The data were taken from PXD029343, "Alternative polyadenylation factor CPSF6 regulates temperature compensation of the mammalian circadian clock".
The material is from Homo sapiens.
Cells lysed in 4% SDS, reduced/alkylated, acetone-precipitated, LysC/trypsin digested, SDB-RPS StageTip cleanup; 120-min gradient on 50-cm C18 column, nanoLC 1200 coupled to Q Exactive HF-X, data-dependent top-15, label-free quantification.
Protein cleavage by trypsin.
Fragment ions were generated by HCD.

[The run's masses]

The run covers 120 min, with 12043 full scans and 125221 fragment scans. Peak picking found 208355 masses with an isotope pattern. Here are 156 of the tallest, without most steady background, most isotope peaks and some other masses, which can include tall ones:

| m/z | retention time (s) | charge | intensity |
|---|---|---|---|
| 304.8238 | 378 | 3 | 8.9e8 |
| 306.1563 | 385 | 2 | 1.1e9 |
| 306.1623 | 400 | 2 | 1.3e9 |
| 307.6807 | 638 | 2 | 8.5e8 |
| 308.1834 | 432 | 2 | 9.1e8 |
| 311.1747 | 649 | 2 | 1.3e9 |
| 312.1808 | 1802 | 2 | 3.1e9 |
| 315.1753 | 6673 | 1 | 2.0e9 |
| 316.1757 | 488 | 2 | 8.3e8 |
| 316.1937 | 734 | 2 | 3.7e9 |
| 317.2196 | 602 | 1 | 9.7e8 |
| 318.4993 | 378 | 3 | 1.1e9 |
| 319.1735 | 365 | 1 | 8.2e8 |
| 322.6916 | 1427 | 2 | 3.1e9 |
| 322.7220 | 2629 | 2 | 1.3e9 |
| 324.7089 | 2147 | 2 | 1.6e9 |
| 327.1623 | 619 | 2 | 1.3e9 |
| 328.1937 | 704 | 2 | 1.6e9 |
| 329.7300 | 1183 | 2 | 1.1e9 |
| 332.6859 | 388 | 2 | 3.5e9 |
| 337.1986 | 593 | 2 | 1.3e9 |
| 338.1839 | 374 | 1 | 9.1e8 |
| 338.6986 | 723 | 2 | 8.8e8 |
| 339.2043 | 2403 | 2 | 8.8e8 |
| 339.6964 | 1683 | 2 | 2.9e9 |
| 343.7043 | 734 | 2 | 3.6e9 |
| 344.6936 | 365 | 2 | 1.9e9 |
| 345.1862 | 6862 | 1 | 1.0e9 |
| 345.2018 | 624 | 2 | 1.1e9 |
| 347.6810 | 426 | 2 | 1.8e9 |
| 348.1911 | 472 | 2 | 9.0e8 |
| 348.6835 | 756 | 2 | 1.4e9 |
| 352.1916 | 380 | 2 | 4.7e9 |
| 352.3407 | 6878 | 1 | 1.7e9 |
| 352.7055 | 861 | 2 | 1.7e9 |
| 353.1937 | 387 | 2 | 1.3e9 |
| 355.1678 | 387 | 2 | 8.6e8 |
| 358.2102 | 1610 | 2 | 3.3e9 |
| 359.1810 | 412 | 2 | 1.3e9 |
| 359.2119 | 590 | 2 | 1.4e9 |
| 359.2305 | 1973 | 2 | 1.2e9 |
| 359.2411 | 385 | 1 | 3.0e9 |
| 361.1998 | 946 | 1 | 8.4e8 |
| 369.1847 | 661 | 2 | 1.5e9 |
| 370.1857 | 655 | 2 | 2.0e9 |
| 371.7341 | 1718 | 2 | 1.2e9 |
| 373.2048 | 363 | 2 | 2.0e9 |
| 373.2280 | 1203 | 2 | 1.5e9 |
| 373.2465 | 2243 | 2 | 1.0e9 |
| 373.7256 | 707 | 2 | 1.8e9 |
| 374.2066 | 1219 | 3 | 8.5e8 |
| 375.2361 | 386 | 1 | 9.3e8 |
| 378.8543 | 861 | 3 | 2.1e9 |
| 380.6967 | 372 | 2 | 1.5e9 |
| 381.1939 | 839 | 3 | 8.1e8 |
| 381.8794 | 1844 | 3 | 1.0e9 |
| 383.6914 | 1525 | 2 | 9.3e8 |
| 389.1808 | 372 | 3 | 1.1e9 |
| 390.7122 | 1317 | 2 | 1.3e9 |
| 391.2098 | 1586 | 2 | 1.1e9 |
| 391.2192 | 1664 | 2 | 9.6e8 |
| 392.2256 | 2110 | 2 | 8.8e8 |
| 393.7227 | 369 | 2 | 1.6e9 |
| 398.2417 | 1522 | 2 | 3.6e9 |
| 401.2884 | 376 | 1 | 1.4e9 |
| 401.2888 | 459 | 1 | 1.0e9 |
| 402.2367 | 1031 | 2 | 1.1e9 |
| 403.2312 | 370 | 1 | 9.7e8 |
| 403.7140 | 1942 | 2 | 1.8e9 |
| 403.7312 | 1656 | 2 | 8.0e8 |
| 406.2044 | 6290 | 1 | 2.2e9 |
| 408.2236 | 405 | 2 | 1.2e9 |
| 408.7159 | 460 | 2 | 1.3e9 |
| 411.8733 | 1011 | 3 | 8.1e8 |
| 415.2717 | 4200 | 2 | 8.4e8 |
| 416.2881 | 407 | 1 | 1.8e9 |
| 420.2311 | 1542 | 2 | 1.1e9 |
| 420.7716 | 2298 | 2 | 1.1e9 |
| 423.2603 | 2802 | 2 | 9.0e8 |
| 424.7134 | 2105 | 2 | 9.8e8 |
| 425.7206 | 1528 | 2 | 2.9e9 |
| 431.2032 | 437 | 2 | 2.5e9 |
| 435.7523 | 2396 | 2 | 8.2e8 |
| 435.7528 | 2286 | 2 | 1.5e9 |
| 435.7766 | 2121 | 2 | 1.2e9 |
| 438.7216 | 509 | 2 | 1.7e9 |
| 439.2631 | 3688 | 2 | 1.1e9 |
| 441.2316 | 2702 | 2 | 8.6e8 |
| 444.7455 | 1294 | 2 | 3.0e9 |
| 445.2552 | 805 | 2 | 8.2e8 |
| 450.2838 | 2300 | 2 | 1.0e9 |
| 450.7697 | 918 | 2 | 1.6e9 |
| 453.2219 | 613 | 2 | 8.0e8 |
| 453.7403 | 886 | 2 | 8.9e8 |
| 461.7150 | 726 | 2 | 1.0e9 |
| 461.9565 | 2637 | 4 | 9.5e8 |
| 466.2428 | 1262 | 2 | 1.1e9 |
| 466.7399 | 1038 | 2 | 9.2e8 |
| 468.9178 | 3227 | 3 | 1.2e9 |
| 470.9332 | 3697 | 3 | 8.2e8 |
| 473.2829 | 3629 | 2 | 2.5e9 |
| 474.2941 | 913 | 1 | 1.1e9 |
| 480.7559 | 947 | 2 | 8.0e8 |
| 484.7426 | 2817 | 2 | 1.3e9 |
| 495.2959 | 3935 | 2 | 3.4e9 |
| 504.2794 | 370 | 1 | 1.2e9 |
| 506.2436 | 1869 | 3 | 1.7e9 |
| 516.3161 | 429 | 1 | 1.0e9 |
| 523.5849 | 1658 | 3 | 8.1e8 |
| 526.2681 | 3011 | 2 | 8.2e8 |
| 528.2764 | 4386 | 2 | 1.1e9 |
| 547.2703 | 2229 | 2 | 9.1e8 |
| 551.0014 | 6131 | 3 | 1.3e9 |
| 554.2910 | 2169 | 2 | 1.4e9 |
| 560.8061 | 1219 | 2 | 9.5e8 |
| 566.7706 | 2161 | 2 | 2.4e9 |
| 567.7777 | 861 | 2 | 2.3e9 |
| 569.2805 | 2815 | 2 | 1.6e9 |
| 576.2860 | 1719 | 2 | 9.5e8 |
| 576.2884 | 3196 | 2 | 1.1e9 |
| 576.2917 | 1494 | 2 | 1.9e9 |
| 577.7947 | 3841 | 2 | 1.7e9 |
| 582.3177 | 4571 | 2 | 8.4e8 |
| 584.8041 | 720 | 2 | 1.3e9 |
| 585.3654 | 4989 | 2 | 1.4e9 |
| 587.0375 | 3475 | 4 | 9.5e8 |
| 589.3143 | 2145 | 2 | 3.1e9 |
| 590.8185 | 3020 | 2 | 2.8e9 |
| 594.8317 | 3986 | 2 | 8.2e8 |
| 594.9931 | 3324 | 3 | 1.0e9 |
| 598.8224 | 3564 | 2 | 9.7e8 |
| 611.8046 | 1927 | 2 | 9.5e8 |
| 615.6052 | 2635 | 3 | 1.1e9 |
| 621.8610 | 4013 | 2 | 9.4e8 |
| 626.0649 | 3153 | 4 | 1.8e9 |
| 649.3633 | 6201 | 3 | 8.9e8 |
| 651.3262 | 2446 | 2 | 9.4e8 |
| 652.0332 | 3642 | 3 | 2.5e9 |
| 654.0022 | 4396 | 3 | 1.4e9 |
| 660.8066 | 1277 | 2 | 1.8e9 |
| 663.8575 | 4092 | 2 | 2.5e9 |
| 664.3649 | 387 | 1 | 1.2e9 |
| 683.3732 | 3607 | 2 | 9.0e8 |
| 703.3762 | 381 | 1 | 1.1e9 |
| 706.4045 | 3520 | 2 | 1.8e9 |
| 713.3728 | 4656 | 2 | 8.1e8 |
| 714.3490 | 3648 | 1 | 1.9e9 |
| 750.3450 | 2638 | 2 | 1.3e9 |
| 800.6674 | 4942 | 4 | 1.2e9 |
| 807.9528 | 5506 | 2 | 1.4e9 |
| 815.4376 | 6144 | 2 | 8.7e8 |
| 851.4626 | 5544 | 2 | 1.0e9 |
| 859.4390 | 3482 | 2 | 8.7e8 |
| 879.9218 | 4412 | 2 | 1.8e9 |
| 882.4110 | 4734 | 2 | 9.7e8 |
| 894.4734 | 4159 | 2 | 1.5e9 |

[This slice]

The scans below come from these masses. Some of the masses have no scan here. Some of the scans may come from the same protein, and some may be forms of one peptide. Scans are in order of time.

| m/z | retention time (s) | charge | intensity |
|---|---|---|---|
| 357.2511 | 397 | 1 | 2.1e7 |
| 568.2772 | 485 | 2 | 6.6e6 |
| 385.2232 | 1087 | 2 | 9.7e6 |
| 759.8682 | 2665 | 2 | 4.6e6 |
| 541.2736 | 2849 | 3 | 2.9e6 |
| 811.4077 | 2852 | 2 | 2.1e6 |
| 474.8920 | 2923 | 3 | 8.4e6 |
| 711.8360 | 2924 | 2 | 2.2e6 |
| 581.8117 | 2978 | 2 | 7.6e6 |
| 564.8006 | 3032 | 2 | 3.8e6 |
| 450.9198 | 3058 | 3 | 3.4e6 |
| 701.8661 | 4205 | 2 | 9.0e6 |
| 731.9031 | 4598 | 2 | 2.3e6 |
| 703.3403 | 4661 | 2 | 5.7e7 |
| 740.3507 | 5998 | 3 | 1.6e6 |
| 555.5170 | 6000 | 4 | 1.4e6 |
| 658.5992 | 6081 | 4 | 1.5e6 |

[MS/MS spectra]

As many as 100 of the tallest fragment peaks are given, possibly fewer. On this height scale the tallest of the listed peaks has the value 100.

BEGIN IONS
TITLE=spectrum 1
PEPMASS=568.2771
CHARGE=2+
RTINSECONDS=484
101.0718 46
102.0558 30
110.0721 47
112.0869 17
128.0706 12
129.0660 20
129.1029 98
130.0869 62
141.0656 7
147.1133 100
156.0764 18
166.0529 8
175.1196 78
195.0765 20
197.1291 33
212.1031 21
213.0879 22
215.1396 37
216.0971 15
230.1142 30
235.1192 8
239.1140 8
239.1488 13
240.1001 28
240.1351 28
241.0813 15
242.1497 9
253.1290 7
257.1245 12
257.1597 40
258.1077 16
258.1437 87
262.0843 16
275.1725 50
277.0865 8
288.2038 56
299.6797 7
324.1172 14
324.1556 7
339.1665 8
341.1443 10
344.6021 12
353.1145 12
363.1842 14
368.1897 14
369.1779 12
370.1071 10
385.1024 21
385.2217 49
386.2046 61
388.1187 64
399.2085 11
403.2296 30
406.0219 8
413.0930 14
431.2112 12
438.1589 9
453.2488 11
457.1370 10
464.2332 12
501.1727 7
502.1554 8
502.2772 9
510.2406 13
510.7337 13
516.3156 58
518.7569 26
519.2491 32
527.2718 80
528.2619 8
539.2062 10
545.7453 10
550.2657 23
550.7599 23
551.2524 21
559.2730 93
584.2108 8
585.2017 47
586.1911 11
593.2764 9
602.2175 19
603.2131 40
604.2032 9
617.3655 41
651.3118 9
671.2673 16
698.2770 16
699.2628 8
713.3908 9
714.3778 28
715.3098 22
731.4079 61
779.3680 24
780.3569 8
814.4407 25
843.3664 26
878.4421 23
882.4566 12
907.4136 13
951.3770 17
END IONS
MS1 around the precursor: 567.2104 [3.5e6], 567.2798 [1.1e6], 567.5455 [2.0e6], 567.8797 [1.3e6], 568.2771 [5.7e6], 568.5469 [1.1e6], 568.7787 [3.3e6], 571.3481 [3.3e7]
Interpretation: QEM[Oxidation]NTLQQK (prob. 99%)
Fragment annotation: y1 = 147.11; y1-H2O = 129.10; parent-H2O++ = 559.27; y2-NH3 = 258.14; b3-NH3 = 388.12; y1-NH3 = 130.09; y6 = 731.41; y3-NH3 = 386.20; y4 = 516.32; y2 = 275.17; y3-H2O = 385.22; a1 = 101.07; y5 = 617.37; b5-NH3 = 603.21; y2-H2O = 257.16; internal-TL = 215.14; internal-TL-H2O = 197.13; imm(E) = 102.06; a2 = 230.11; y3 = 403.23; y6-NH3 = 714.38; b2-H2O = 240.10; b7-H2O = 843.37; y7-CH4SO = 814.44; y7 = 878.44; b6-H2O = 715.31; b2 = 258.11; internal-M[Oxidation]N = 262.08; b2-NH3 = 241.08; internal-NT = 216.10; internal-QQ = 257.12; y7-NH3++ = 431.21; b3-CH4SO = 341.14; y6-H2O = 713.39; internal-LQ = 242.15; internal-EM[Oxidation] = 277.09; b4-H2O = 501.17

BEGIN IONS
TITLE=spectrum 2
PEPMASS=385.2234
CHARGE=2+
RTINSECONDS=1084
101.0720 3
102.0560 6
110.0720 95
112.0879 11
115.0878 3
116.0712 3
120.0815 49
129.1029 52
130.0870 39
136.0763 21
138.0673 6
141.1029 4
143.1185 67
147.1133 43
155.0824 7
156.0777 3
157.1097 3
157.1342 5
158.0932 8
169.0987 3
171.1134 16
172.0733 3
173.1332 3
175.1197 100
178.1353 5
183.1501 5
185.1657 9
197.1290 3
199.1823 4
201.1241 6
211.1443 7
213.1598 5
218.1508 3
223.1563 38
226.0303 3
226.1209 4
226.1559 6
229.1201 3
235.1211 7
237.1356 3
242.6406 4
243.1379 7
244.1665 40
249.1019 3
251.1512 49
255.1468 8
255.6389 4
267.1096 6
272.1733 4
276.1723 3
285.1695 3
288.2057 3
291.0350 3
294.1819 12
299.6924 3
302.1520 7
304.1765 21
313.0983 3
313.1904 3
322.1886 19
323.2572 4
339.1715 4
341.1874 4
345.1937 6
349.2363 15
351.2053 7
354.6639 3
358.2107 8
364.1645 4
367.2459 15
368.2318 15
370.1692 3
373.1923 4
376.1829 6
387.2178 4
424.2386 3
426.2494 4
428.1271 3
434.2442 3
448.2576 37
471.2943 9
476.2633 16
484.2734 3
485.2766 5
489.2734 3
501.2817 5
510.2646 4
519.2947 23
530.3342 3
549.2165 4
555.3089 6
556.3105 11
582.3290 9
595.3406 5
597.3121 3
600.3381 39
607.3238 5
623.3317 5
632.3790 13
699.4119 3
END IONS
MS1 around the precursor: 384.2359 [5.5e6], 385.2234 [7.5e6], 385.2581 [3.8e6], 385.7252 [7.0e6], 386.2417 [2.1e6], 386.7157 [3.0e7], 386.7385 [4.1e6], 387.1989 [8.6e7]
Interpretation: HLAPGFK (prob. 99%)
Fragment annotation: imm(H) = 110.07; y1-H2O = 129.10; imm(F) = 120.08; b2 = 251.15; y1 = 147.11; y1-NH3 = 130.09; a2 = 223.16; y4 = 448.26; y5 = 519.29; b3-H2O = 304.18; b3 = 322.19; b5 = 476.26; y6 = 632.38; y2 = 294.18; y3 = 351.21; internal-PGF = 302.15; b6 = 623.33; a6 = 595.34; internal-APG = 226.12; y2-H2O = 276.17

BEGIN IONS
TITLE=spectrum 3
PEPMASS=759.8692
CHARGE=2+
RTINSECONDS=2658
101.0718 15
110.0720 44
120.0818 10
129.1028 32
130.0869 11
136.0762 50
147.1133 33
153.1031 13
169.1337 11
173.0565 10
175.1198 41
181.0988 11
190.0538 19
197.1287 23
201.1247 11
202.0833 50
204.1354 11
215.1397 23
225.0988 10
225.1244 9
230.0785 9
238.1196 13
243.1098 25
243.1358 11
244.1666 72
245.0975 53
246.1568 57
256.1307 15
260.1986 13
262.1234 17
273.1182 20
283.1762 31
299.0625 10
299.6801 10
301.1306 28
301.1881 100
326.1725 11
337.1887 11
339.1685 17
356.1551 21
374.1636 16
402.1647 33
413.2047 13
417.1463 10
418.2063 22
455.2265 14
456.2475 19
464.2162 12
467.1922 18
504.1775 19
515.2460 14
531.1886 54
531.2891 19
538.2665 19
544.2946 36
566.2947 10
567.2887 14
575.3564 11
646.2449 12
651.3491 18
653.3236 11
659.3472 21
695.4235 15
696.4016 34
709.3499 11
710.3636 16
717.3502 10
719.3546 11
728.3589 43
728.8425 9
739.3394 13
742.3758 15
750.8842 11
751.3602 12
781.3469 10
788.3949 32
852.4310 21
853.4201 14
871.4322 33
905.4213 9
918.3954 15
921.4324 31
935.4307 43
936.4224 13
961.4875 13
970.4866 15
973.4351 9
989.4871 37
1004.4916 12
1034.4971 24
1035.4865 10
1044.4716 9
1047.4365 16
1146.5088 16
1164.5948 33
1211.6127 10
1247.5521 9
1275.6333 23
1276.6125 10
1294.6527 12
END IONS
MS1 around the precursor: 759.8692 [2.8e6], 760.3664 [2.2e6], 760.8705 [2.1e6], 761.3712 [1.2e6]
Interpretation: ELNQVM[Oxidation]EQLGDAR (prob. 99%)
Fragment annotation: y2 = 246.16; y8 = 935.43; y1 = 175.12; y8-CH4SO = 871.43; y7 = 788.39; y9 = 1034.50; a2 = 215.14; y4 = 418.21; y6 = 659.35; y5 = 531.29; b3-H2O = 339.17; imm(Q) = 101.07; y8-NH3 = 918.40; parent-NH3++ = 751.36; b2 = 243.14; b5-H2O = 566.29; y11 = 1276.61; b2-H2O = 225.12

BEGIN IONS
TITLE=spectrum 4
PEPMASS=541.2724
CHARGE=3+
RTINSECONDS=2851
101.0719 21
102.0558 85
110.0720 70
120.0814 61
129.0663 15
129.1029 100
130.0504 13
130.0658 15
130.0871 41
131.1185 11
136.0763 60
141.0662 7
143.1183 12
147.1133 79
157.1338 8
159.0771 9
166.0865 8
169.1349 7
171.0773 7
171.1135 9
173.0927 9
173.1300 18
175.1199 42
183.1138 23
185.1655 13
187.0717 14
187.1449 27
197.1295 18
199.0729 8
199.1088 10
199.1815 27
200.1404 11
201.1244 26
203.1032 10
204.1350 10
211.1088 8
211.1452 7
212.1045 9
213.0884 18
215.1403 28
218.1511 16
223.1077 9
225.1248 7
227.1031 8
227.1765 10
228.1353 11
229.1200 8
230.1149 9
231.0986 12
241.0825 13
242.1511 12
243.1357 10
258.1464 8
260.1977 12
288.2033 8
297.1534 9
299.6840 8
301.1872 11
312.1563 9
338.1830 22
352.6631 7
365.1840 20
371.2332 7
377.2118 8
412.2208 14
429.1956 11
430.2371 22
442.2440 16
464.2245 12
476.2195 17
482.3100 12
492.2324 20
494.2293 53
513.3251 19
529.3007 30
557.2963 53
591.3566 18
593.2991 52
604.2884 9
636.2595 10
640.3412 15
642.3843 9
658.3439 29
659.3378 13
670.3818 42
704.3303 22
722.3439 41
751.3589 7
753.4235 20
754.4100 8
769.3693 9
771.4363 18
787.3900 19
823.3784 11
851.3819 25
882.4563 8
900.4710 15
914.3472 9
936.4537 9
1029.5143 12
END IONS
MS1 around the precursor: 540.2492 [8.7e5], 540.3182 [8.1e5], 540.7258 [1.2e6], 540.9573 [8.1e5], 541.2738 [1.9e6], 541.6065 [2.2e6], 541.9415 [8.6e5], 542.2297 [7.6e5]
Interpretation: KLEGELTEEVEM[Oxidation]AK (prob. 99%)
Fragment annotation: y1-H2O = 129.10; imm(E) = 102.06; y1 = 147.11; y4 = 494.23; b5 = 557.30; y5 = 593.30; b6 = 670.38; y1-NH3 = 130.09; y6 = 722.34; a5 = 529.30; y6-CH4SO = 658.34; y2-NH3 = 201.12; y7 = 851.38; y6-H2O = 704.33; b7-H2O = 753.42; y3 = 365.18; y7-CH4SO = 787.39; b7 = 771.44; y4-H2O = 476.22; y2 = 218.15; b8 = 900.47; b9 = 1029.51; y2-H2O = 200.14; y3-CH4SO = 301.19; y5++ = 297.15; a6 = 642.38; b8-H2O = 882.46; b7-NH3 = 754.41; b7-H2O++ = 377.21; b3 = 371.23

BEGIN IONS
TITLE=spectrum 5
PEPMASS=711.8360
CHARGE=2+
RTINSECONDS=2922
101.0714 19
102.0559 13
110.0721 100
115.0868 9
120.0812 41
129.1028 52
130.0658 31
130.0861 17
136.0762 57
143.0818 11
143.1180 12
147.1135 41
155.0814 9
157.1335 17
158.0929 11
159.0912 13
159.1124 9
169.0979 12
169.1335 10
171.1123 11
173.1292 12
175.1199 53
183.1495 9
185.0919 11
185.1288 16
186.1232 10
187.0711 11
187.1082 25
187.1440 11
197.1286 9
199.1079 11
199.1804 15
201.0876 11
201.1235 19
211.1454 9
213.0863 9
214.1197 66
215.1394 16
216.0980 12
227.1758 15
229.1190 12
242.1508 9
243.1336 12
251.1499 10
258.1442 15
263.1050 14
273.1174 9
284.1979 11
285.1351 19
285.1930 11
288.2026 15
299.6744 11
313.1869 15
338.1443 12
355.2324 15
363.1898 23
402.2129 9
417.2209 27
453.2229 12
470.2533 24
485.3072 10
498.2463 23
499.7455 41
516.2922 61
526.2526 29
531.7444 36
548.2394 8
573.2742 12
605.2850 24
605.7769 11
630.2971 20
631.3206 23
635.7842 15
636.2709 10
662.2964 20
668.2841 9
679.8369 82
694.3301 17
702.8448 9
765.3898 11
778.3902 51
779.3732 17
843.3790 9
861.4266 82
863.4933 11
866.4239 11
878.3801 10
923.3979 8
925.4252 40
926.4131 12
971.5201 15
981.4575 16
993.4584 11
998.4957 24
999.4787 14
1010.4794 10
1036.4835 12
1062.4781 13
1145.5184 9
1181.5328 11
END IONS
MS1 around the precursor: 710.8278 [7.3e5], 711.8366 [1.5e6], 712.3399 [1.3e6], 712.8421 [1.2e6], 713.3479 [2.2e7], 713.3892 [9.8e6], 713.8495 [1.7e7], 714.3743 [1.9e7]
Interpretation: VNFHM[Oxidation]FDVGGQR (prob. 99%)
Fragment annotation: imm(H) = 110.07; parent-CH4SO++ = 679.84; y8-CH4SO = 861.43; b2 = 214.12; y5 = 516.29; y1 = 175.12; y7 = 778.39; y9-CH4SO++ = 499.75; imm(F) = 120.08; y8 = 925.43; y9++ = 531.74; y4 = 417.22; a4 = 470.25; y10++ = 605.29; y6 = 631.32; b4 = 498.25; y11++ = 662.30; imm(Q) = 101.07; b9-CH4SO = 999.48; y9 = 1062.48; y1-NH3 = 158.09; a2 = 186.12; b7-CH4SO = 843.38

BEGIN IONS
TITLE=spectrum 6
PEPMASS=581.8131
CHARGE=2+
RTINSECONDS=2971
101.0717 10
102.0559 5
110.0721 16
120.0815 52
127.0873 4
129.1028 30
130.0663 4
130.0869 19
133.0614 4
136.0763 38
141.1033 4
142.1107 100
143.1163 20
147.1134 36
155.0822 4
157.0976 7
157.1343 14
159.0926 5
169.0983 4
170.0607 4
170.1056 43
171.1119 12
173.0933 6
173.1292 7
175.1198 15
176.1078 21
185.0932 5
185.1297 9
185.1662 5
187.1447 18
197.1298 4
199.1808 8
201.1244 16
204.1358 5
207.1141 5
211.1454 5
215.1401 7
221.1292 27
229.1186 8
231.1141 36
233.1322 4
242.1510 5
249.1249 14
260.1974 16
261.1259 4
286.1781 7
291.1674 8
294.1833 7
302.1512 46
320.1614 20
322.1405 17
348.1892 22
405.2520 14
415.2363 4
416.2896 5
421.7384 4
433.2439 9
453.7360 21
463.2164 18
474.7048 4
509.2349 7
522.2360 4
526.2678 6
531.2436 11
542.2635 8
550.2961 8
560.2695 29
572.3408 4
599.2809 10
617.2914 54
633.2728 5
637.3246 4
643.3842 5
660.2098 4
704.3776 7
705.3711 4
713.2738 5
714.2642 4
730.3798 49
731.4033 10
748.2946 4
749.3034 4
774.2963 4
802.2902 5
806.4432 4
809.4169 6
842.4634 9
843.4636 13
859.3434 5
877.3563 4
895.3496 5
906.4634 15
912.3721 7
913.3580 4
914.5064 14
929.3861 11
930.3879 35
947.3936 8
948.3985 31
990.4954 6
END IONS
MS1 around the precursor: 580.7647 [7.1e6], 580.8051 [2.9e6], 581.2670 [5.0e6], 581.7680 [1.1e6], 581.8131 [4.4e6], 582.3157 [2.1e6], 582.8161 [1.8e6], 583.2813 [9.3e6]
Interpretation: FTAIIGPN[Deamidated]GSGK (prob. 99%)
Fragment annotation: y7 = 617.29; imm(F) = 120.08; y8 = 730.38; b3-H2O = 302.15; y1 = 147.11; b2-H2O = 231.11; y1-H2O = 129.10; y6 = 560.27; a2 = 221.13; y4 = 348.19; b3 = 320.16; y1-NH3 = 130.09; y5 = 463.22; b2 = 249.12; y10 = 914.51; a4 = 405.25; y9 = 843.46; y7-H2O = 599.28; b4 = 433.24; y6-H2O = 542.26; y3 = 291.17; internal-TAI = 286.18; y2 = 204.14; b4-H2O = 415.24

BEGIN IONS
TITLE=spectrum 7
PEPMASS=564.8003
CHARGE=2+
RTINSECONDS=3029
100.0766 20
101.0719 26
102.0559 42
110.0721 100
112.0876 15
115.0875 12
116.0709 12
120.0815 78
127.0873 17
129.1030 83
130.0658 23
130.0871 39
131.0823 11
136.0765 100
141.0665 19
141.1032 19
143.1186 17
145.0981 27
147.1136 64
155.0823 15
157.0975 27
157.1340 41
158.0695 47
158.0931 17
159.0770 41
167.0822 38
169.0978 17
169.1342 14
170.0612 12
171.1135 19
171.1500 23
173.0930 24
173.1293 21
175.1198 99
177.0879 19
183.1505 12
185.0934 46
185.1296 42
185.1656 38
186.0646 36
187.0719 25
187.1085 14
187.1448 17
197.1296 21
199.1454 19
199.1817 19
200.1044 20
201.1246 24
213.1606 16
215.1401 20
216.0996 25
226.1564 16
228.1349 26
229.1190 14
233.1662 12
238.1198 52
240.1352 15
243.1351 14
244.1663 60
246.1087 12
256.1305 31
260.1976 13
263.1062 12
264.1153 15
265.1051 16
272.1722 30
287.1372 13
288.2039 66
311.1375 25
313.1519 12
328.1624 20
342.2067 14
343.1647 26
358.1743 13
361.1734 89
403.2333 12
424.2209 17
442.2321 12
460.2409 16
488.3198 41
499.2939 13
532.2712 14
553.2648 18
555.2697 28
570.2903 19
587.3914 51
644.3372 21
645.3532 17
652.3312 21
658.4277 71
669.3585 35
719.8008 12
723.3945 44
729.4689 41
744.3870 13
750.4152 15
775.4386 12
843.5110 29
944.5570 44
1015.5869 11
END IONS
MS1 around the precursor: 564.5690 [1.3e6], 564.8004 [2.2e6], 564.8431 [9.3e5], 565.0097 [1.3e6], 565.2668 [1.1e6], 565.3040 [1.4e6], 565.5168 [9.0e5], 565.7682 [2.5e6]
Interpretation: QAQIEVVPSAS (prob. 99%)
Fragment annotation: y4 = 361.17; imm(E) = 102.06; y2-H2O = 159.08; b6 = 669.36; a1 = 101.07; y4-H2O = 343.16; b3-NH3 = 311.14; b6-NH3 = 652.33; b3 = 328.16; b2 = 200.10; b5 = 570.29; y2 = 177.09; b5-NH3 = 553.26; b4-NH3 = 424.22; y5 = 460.24; b7-H2O = 750.42; y5-H2O = 442.23; y3-H2O = 246.11

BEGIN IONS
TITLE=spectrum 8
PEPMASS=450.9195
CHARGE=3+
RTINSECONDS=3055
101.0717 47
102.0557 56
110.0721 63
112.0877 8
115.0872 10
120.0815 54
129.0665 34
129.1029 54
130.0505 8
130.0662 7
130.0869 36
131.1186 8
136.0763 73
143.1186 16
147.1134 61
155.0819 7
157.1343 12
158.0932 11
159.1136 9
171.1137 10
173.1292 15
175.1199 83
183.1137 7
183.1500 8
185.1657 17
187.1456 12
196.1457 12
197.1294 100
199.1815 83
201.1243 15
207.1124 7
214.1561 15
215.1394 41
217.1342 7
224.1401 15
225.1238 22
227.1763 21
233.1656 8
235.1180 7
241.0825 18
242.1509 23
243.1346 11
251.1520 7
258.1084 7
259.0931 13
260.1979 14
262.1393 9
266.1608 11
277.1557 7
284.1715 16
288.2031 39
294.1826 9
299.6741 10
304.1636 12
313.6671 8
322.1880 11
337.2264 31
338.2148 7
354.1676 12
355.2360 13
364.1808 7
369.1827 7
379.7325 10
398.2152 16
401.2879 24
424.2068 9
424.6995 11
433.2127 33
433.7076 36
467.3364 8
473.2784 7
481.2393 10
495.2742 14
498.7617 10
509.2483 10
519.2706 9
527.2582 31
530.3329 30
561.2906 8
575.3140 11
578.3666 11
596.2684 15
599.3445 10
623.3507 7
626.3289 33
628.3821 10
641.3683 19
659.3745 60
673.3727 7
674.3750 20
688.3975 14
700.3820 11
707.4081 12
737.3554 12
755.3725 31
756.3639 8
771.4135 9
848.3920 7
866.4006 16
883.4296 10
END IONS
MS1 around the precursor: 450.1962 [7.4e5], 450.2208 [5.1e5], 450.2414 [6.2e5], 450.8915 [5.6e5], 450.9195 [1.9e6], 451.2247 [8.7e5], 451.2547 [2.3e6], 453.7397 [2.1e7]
Interpretation: QLLLQEVENHK (prob. 99%)
Fragment annotation: imm(H) = 110.07; y1 = 147.11; imm(E) = 102.06; y1-H2O = 129.10; a1 = 101.07; y1-NH3 = 130.09; y7-NH3++ = 433.71; y5 = 626.33; y7-H2O++ = 433.21; b3-H2O = 337.23; y4 = 527.26; y6 = 755.37; b2 = 242.15; b2-NH3 = 225.12; y2 = 284.17; y3 = 398.22; y7-NH3 = 866.40; b2-H2O = 224.14; a2 = 214.16; b3 = 355.24; y6-H2O = 737.36; b6-H2O = 707.41; y2-H2O = 266.16; b5-H2O = 578.37; y7 = 883.43; y8++ = 498.76; y4-H2O = 509.25; y5++ = 313.67; y6-H2O++ = 369.18

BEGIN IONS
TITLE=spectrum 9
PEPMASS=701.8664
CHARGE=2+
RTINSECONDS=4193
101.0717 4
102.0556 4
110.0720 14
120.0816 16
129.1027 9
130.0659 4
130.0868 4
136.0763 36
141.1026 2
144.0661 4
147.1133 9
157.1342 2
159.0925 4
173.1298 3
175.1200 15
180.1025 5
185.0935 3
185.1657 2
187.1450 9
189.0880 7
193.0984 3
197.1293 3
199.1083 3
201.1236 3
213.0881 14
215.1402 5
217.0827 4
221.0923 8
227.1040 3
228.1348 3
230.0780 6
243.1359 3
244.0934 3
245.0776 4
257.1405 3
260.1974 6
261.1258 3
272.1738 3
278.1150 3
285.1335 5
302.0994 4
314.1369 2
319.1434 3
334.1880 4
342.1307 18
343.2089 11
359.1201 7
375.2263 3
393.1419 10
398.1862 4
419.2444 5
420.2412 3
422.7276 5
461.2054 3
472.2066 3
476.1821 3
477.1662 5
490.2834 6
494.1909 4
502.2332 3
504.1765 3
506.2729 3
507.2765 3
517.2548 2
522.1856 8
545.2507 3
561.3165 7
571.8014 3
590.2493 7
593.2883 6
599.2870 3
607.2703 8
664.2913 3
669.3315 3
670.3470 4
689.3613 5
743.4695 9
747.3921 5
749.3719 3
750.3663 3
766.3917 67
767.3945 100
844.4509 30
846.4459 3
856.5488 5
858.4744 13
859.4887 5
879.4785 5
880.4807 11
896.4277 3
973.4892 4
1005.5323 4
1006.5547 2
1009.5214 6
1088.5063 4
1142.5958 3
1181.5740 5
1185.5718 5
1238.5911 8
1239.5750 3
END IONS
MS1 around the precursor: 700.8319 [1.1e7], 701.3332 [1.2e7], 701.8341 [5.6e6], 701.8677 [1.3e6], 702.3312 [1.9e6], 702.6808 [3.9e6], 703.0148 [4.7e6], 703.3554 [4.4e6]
Interpretation: IM[Oxidation]HFPTWVDLK (prob. 90%)
Fragment annotation: imm(F) = 120.08; imm(H) = 110.07; y7 = 858.47; y1 = 147.11; y1-H2O = 129.10; b10-H2O = 1238.59; y2 = 260.20; b3 = 398.19; y8 = 1005.53; y1-NH3 = 130.09; b3-CH4SO = 334.19; imm(W) = 159.09; y9++ = 571.80; b2 = 261.13; y9 = 1142.60; y3 = 375.23; b2-CH4SO = 197.13; b4 = 545.25; a4 = 517.25
Probably mixed in: DTPDEPWAFPAR/2 at m/z 701.33, with y1 = 175.12; b2 = 217.08; b3 = 314.14; y3 = 343.21; y5 = 561.32; y6 = 747.39; y7 = 844.45; y8 = 973.49; y10 = 1185.57

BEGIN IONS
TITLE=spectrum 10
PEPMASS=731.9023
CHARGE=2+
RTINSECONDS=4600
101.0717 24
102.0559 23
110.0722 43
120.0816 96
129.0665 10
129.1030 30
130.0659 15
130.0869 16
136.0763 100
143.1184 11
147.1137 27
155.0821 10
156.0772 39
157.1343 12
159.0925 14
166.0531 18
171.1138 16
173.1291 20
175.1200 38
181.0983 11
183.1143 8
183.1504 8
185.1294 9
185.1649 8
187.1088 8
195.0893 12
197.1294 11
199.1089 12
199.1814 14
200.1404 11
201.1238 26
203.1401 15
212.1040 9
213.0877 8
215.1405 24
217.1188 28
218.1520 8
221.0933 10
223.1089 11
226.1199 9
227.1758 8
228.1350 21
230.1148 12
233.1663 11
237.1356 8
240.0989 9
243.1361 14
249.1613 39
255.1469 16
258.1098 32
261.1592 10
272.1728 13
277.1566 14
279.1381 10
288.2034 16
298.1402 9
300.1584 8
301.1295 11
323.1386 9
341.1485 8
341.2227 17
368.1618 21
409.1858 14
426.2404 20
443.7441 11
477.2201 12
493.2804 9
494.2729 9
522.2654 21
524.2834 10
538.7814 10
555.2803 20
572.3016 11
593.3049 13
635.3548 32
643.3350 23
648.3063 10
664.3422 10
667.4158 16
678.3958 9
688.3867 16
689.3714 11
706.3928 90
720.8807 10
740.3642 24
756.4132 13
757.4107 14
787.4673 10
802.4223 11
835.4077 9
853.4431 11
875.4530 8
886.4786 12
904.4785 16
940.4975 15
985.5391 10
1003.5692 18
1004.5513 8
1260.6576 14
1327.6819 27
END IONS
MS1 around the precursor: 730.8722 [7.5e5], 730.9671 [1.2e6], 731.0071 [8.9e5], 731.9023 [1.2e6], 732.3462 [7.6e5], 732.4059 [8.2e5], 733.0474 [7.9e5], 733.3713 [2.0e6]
Interpretation: GHVDILAPTVQELA (prob. 99%)
Fragment annotation: b7 = 706.39; imm(H) = 110.07; b6 = 635.35; imm(Q) = 101.07; y6-NH3 = 643.34; imm(E) = 102.06; b5 = 522.27; internal-PTVQE = 555.28; internal-PTVQ = 426.24; b10 = 1003.57; b7-H2O = 688.39; b9 = 904.48; y2 = 203.14; b12 = 1260.66; y7 = 757.41; b4 = 409.19; b9-H2O = 886.48; b2 = 195.09; b9-H2O++ = 443.74; b10-H2O = 985.54; b10-H2O++ = 493.28; a7 = 678.40; y2-H2O = 185.13; a5 = 494.27

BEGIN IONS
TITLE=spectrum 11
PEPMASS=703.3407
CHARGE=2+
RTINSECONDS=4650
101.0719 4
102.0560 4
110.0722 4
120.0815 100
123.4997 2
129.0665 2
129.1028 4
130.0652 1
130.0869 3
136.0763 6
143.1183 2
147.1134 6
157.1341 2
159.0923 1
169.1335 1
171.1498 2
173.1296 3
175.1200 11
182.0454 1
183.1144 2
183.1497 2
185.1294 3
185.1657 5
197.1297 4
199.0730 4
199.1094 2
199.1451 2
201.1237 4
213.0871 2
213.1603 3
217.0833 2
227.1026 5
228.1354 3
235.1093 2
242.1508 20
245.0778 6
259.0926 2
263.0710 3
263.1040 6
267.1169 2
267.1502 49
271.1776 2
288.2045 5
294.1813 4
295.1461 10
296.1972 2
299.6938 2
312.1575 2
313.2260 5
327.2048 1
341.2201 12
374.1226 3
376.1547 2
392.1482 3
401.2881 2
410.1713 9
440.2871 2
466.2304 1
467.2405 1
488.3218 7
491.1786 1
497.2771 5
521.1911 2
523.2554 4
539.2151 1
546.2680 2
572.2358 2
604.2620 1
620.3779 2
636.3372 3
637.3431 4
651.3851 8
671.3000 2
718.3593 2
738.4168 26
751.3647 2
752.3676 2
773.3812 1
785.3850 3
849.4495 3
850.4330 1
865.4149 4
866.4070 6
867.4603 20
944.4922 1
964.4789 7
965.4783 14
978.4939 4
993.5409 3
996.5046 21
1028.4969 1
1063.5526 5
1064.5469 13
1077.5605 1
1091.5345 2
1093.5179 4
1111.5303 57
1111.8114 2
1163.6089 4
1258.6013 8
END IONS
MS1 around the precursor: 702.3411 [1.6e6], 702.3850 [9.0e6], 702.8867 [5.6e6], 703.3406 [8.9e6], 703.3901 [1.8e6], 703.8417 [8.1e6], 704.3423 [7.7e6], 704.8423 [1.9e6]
Interpretation: FFDEESYSLLR (prob. 99%)
Fragment annotation: imm(F) = 120.08; y9 = 1111.53; a2 = 267.15; y6 = 738.42; y8 = 996.50; y7 = 867.46; y1 = 175.12; b2 = 295.15; b3 = 410.17; y10 = 1258.60; y5 = 651.39; y4 = 488.32; internal-DE = 245.08; imm(Y) = 136.08; internal-FD = 263.10; y2 = 288.20; y9-H2O = 1093.52; y8-H2O = 978.49; imm(E) = 102.06; internal-SL = 201.12; internal-ES-H2O = 199.07; y7-H2O = 849.45; internal-SL-CO = 173.13; internal-DEE = 374.12; internal-FDE = 392.15; internal-ES = 217.08; internal-FD-CO = 235.11; y3 = 401.29; internal-FDEE = 521.19; y2-NH3 = 271.18; internal-EE = 259.09; internal-SL-H2O = 183.11; y7-NH3 = 850.43; b4 = 539.22
Probably mixed in: GALVVVNDLGGDFK/2 at m/z 702.39, with b2 = 129.07; y1 = 147.11; b3 = 242.15; y2 = 294.18; b4 = 341.22; b5 = 440.29; y4 = 466.23; y5 = 523.26; y6 = 636.34; y7 = 751.36; y9 = 964.48; y10 = 1063.55

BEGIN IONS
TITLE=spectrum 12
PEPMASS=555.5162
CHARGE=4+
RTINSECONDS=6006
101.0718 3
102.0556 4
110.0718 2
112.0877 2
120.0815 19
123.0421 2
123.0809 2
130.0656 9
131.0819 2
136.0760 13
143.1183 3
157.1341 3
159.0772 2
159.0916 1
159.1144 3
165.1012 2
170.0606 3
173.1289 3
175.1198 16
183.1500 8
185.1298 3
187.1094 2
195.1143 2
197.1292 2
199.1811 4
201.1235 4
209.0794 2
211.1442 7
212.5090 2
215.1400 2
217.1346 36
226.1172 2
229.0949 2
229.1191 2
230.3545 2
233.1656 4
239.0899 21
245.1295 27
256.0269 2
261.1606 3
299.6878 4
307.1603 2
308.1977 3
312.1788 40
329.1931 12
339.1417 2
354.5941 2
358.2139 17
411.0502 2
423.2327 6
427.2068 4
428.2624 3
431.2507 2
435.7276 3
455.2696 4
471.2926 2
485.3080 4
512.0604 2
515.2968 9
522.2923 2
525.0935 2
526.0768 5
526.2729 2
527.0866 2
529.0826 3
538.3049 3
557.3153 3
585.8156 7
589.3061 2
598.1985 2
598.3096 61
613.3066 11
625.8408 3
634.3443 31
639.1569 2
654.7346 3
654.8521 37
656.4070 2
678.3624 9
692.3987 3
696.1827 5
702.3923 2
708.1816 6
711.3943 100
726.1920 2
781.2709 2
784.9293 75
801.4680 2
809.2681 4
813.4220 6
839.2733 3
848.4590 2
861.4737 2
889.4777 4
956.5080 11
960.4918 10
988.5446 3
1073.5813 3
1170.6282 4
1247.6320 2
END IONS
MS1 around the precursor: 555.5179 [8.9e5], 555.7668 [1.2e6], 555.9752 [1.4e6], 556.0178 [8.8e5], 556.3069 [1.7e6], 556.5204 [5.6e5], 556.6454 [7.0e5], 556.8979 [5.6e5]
Interpretation: NNEDISIIPPLFTVSVDHR plus an iron(III) ion in place of three protons (+52.911 Da), site not determined (prob. 90%)
Fragment annotation: y2 = 312.18; y11++ = 634.34; imm(F) = 120.08; internal-PLF = 358.21; y1 = 175.12; y5 = 613.31; y8 = 960.49; y10++ = 585.82; b6-H2O = 708.18; y7 = 813.42; y11+++ = 423.23; b4 = 526.08; y10 = 1170.63; internal-PPLF = 455.27; y3 = 427.21; b7 = 839.27; internal-IPP = 308.20; y11-NH3++ = 625.84; y9 = 1073.58; imm(H) = 110.07; b3 = 411.05; b5 = 639.16; b2 = 229.09; y4 = 526.27; b6 = 726.19; imm(R-NH3) = 112.09; y5++ = 307.16

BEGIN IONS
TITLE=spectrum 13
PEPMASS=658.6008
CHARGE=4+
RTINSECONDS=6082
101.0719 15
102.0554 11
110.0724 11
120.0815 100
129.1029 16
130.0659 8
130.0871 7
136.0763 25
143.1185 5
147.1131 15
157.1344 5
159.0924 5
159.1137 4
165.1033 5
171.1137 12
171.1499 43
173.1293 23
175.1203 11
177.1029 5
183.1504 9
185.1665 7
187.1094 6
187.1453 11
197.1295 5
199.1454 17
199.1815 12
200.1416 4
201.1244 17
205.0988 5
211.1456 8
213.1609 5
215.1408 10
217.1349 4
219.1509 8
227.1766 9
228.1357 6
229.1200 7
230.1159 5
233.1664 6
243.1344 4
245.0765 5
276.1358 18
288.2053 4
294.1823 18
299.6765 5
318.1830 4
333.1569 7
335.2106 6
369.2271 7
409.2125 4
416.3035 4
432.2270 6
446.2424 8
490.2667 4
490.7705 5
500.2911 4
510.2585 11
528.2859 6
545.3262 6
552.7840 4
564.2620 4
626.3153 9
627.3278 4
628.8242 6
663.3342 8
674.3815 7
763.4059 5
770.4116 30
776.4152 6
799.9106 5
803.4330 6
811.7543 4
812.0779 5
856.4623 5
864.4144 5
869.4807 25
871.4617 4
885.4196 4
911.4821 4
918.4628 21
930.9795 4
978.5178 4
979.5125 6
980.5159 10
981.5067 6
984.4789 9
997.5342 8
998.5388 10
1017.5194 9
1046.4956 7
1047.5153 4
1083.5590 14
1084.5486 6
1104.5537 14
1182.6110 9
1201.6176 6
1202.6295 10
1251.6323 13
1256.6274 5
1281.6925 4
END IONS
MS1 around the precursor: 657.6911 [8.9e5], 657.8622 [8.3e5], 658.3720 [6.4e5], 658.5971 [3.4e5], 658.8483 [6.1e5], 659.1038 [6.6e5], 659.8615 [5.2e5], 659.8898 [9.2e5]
Interpretation: VVEDLINHYVVVFSVDEEELRK (prob. 99%)
Fragment annotation: imm(F) = 120.08; a2 = 171.15; imm(Y) = 136.08; y7 = 918.46; b2 = 199.15; y1-H2O = 129.10; y1 = 147.11; y9 = 1104.55; b9 = 1083.56; y10 = 1251.63; imm(H) = 110.07; imm(E) = 102.06; b10 = 1182.61; y10++ = 626.32; y8 = 1017.52; y1-NH3 = 130.09; y5 = 674.38; y6 = 803.43; b17++ = 979.51; y14++ = 856.46; y9++ = 552.78; y3 = 416.30; b11 = 1281.69; y20+++ = 811.75; y3-NH3++ = 200.14

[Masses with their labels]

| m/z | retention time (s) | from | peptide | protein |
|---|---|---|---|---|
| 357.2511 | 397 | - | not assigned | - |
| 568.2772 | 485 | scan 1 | QEM[Oxidation]NTLQQK | SMC1A |
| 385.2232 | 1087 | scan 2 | HLAPGFK | C11orf68 |
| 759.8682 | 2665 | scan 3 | ELNQVM[Oxidation]EQLGDAR | SMC1A |
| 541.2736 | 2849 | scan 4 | KLEGELTEEVEM[Oxidation]AK | SMC1A |
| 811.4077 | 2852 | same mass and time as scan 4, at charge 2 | KLEGELTEEVEM[Oxidation]AK | SMC1A |
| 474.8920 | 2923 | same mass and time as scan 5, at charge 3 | VNFHM[Oxidation]FDVGGQR | GNAS (or a close relative) |
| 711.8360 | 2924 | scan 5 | VNFHM[Oxidation]FDVGGQR | GNAS (or a close relative) |
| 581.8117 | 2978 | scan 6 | FTAIIGPN[Deamidated]GSGK | SMC1A |
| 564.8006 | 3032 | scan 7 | QAQIEVVPSAS | RPL12 |
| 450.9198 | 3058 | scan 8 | QLLLQEVENHK | BNIP1 |
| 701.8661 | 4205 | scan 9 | IM[Oxidation]HFPTWVDLK | DDX1 |
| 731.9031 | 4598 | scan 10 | GHVDILAPTVQELA | DDX1 |
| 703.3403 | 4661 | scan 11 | FFDEESYSLLR | SSR4 |
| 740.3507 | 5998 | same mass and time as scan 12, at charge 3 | NNEDISIIPPLFTVSVDHR with an iron(III) ion in place of three protons (+52.911 Da) (unlocalised) | SSR4 |
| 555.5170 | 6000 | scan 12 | NNEDISIIPPLFTVSVDHR with an iron(III) ion in place of three protons (+52.911 Da); the site is not settled | SSR4 |
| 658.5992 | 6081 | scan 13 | VVEDLINHYVVVFSVDEEELRK | ARAP1 |

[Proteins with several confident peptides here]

- Scans 1, 3, 4 and 6: 4 peptides of Structural maintenance of chromosomes protein 1A (SMC1A, Q14683). These scans cover residues 27-38, 454-467, 476-488 and 1001-1009 of its 1233 residues.
- Scans 9 and 10: 2 peptides of ATP-dependent RNA helicase DDX1 (DDX1, Q92499). These scans cover residues 422-432 and 703-716 of its 740 residues.
- Scans 11 and 12: 2 peptides of Translocon-associated protein subunit delta (SSR4, P51571). These scans cover residues 106-116 and 121-139 of its 173 residues.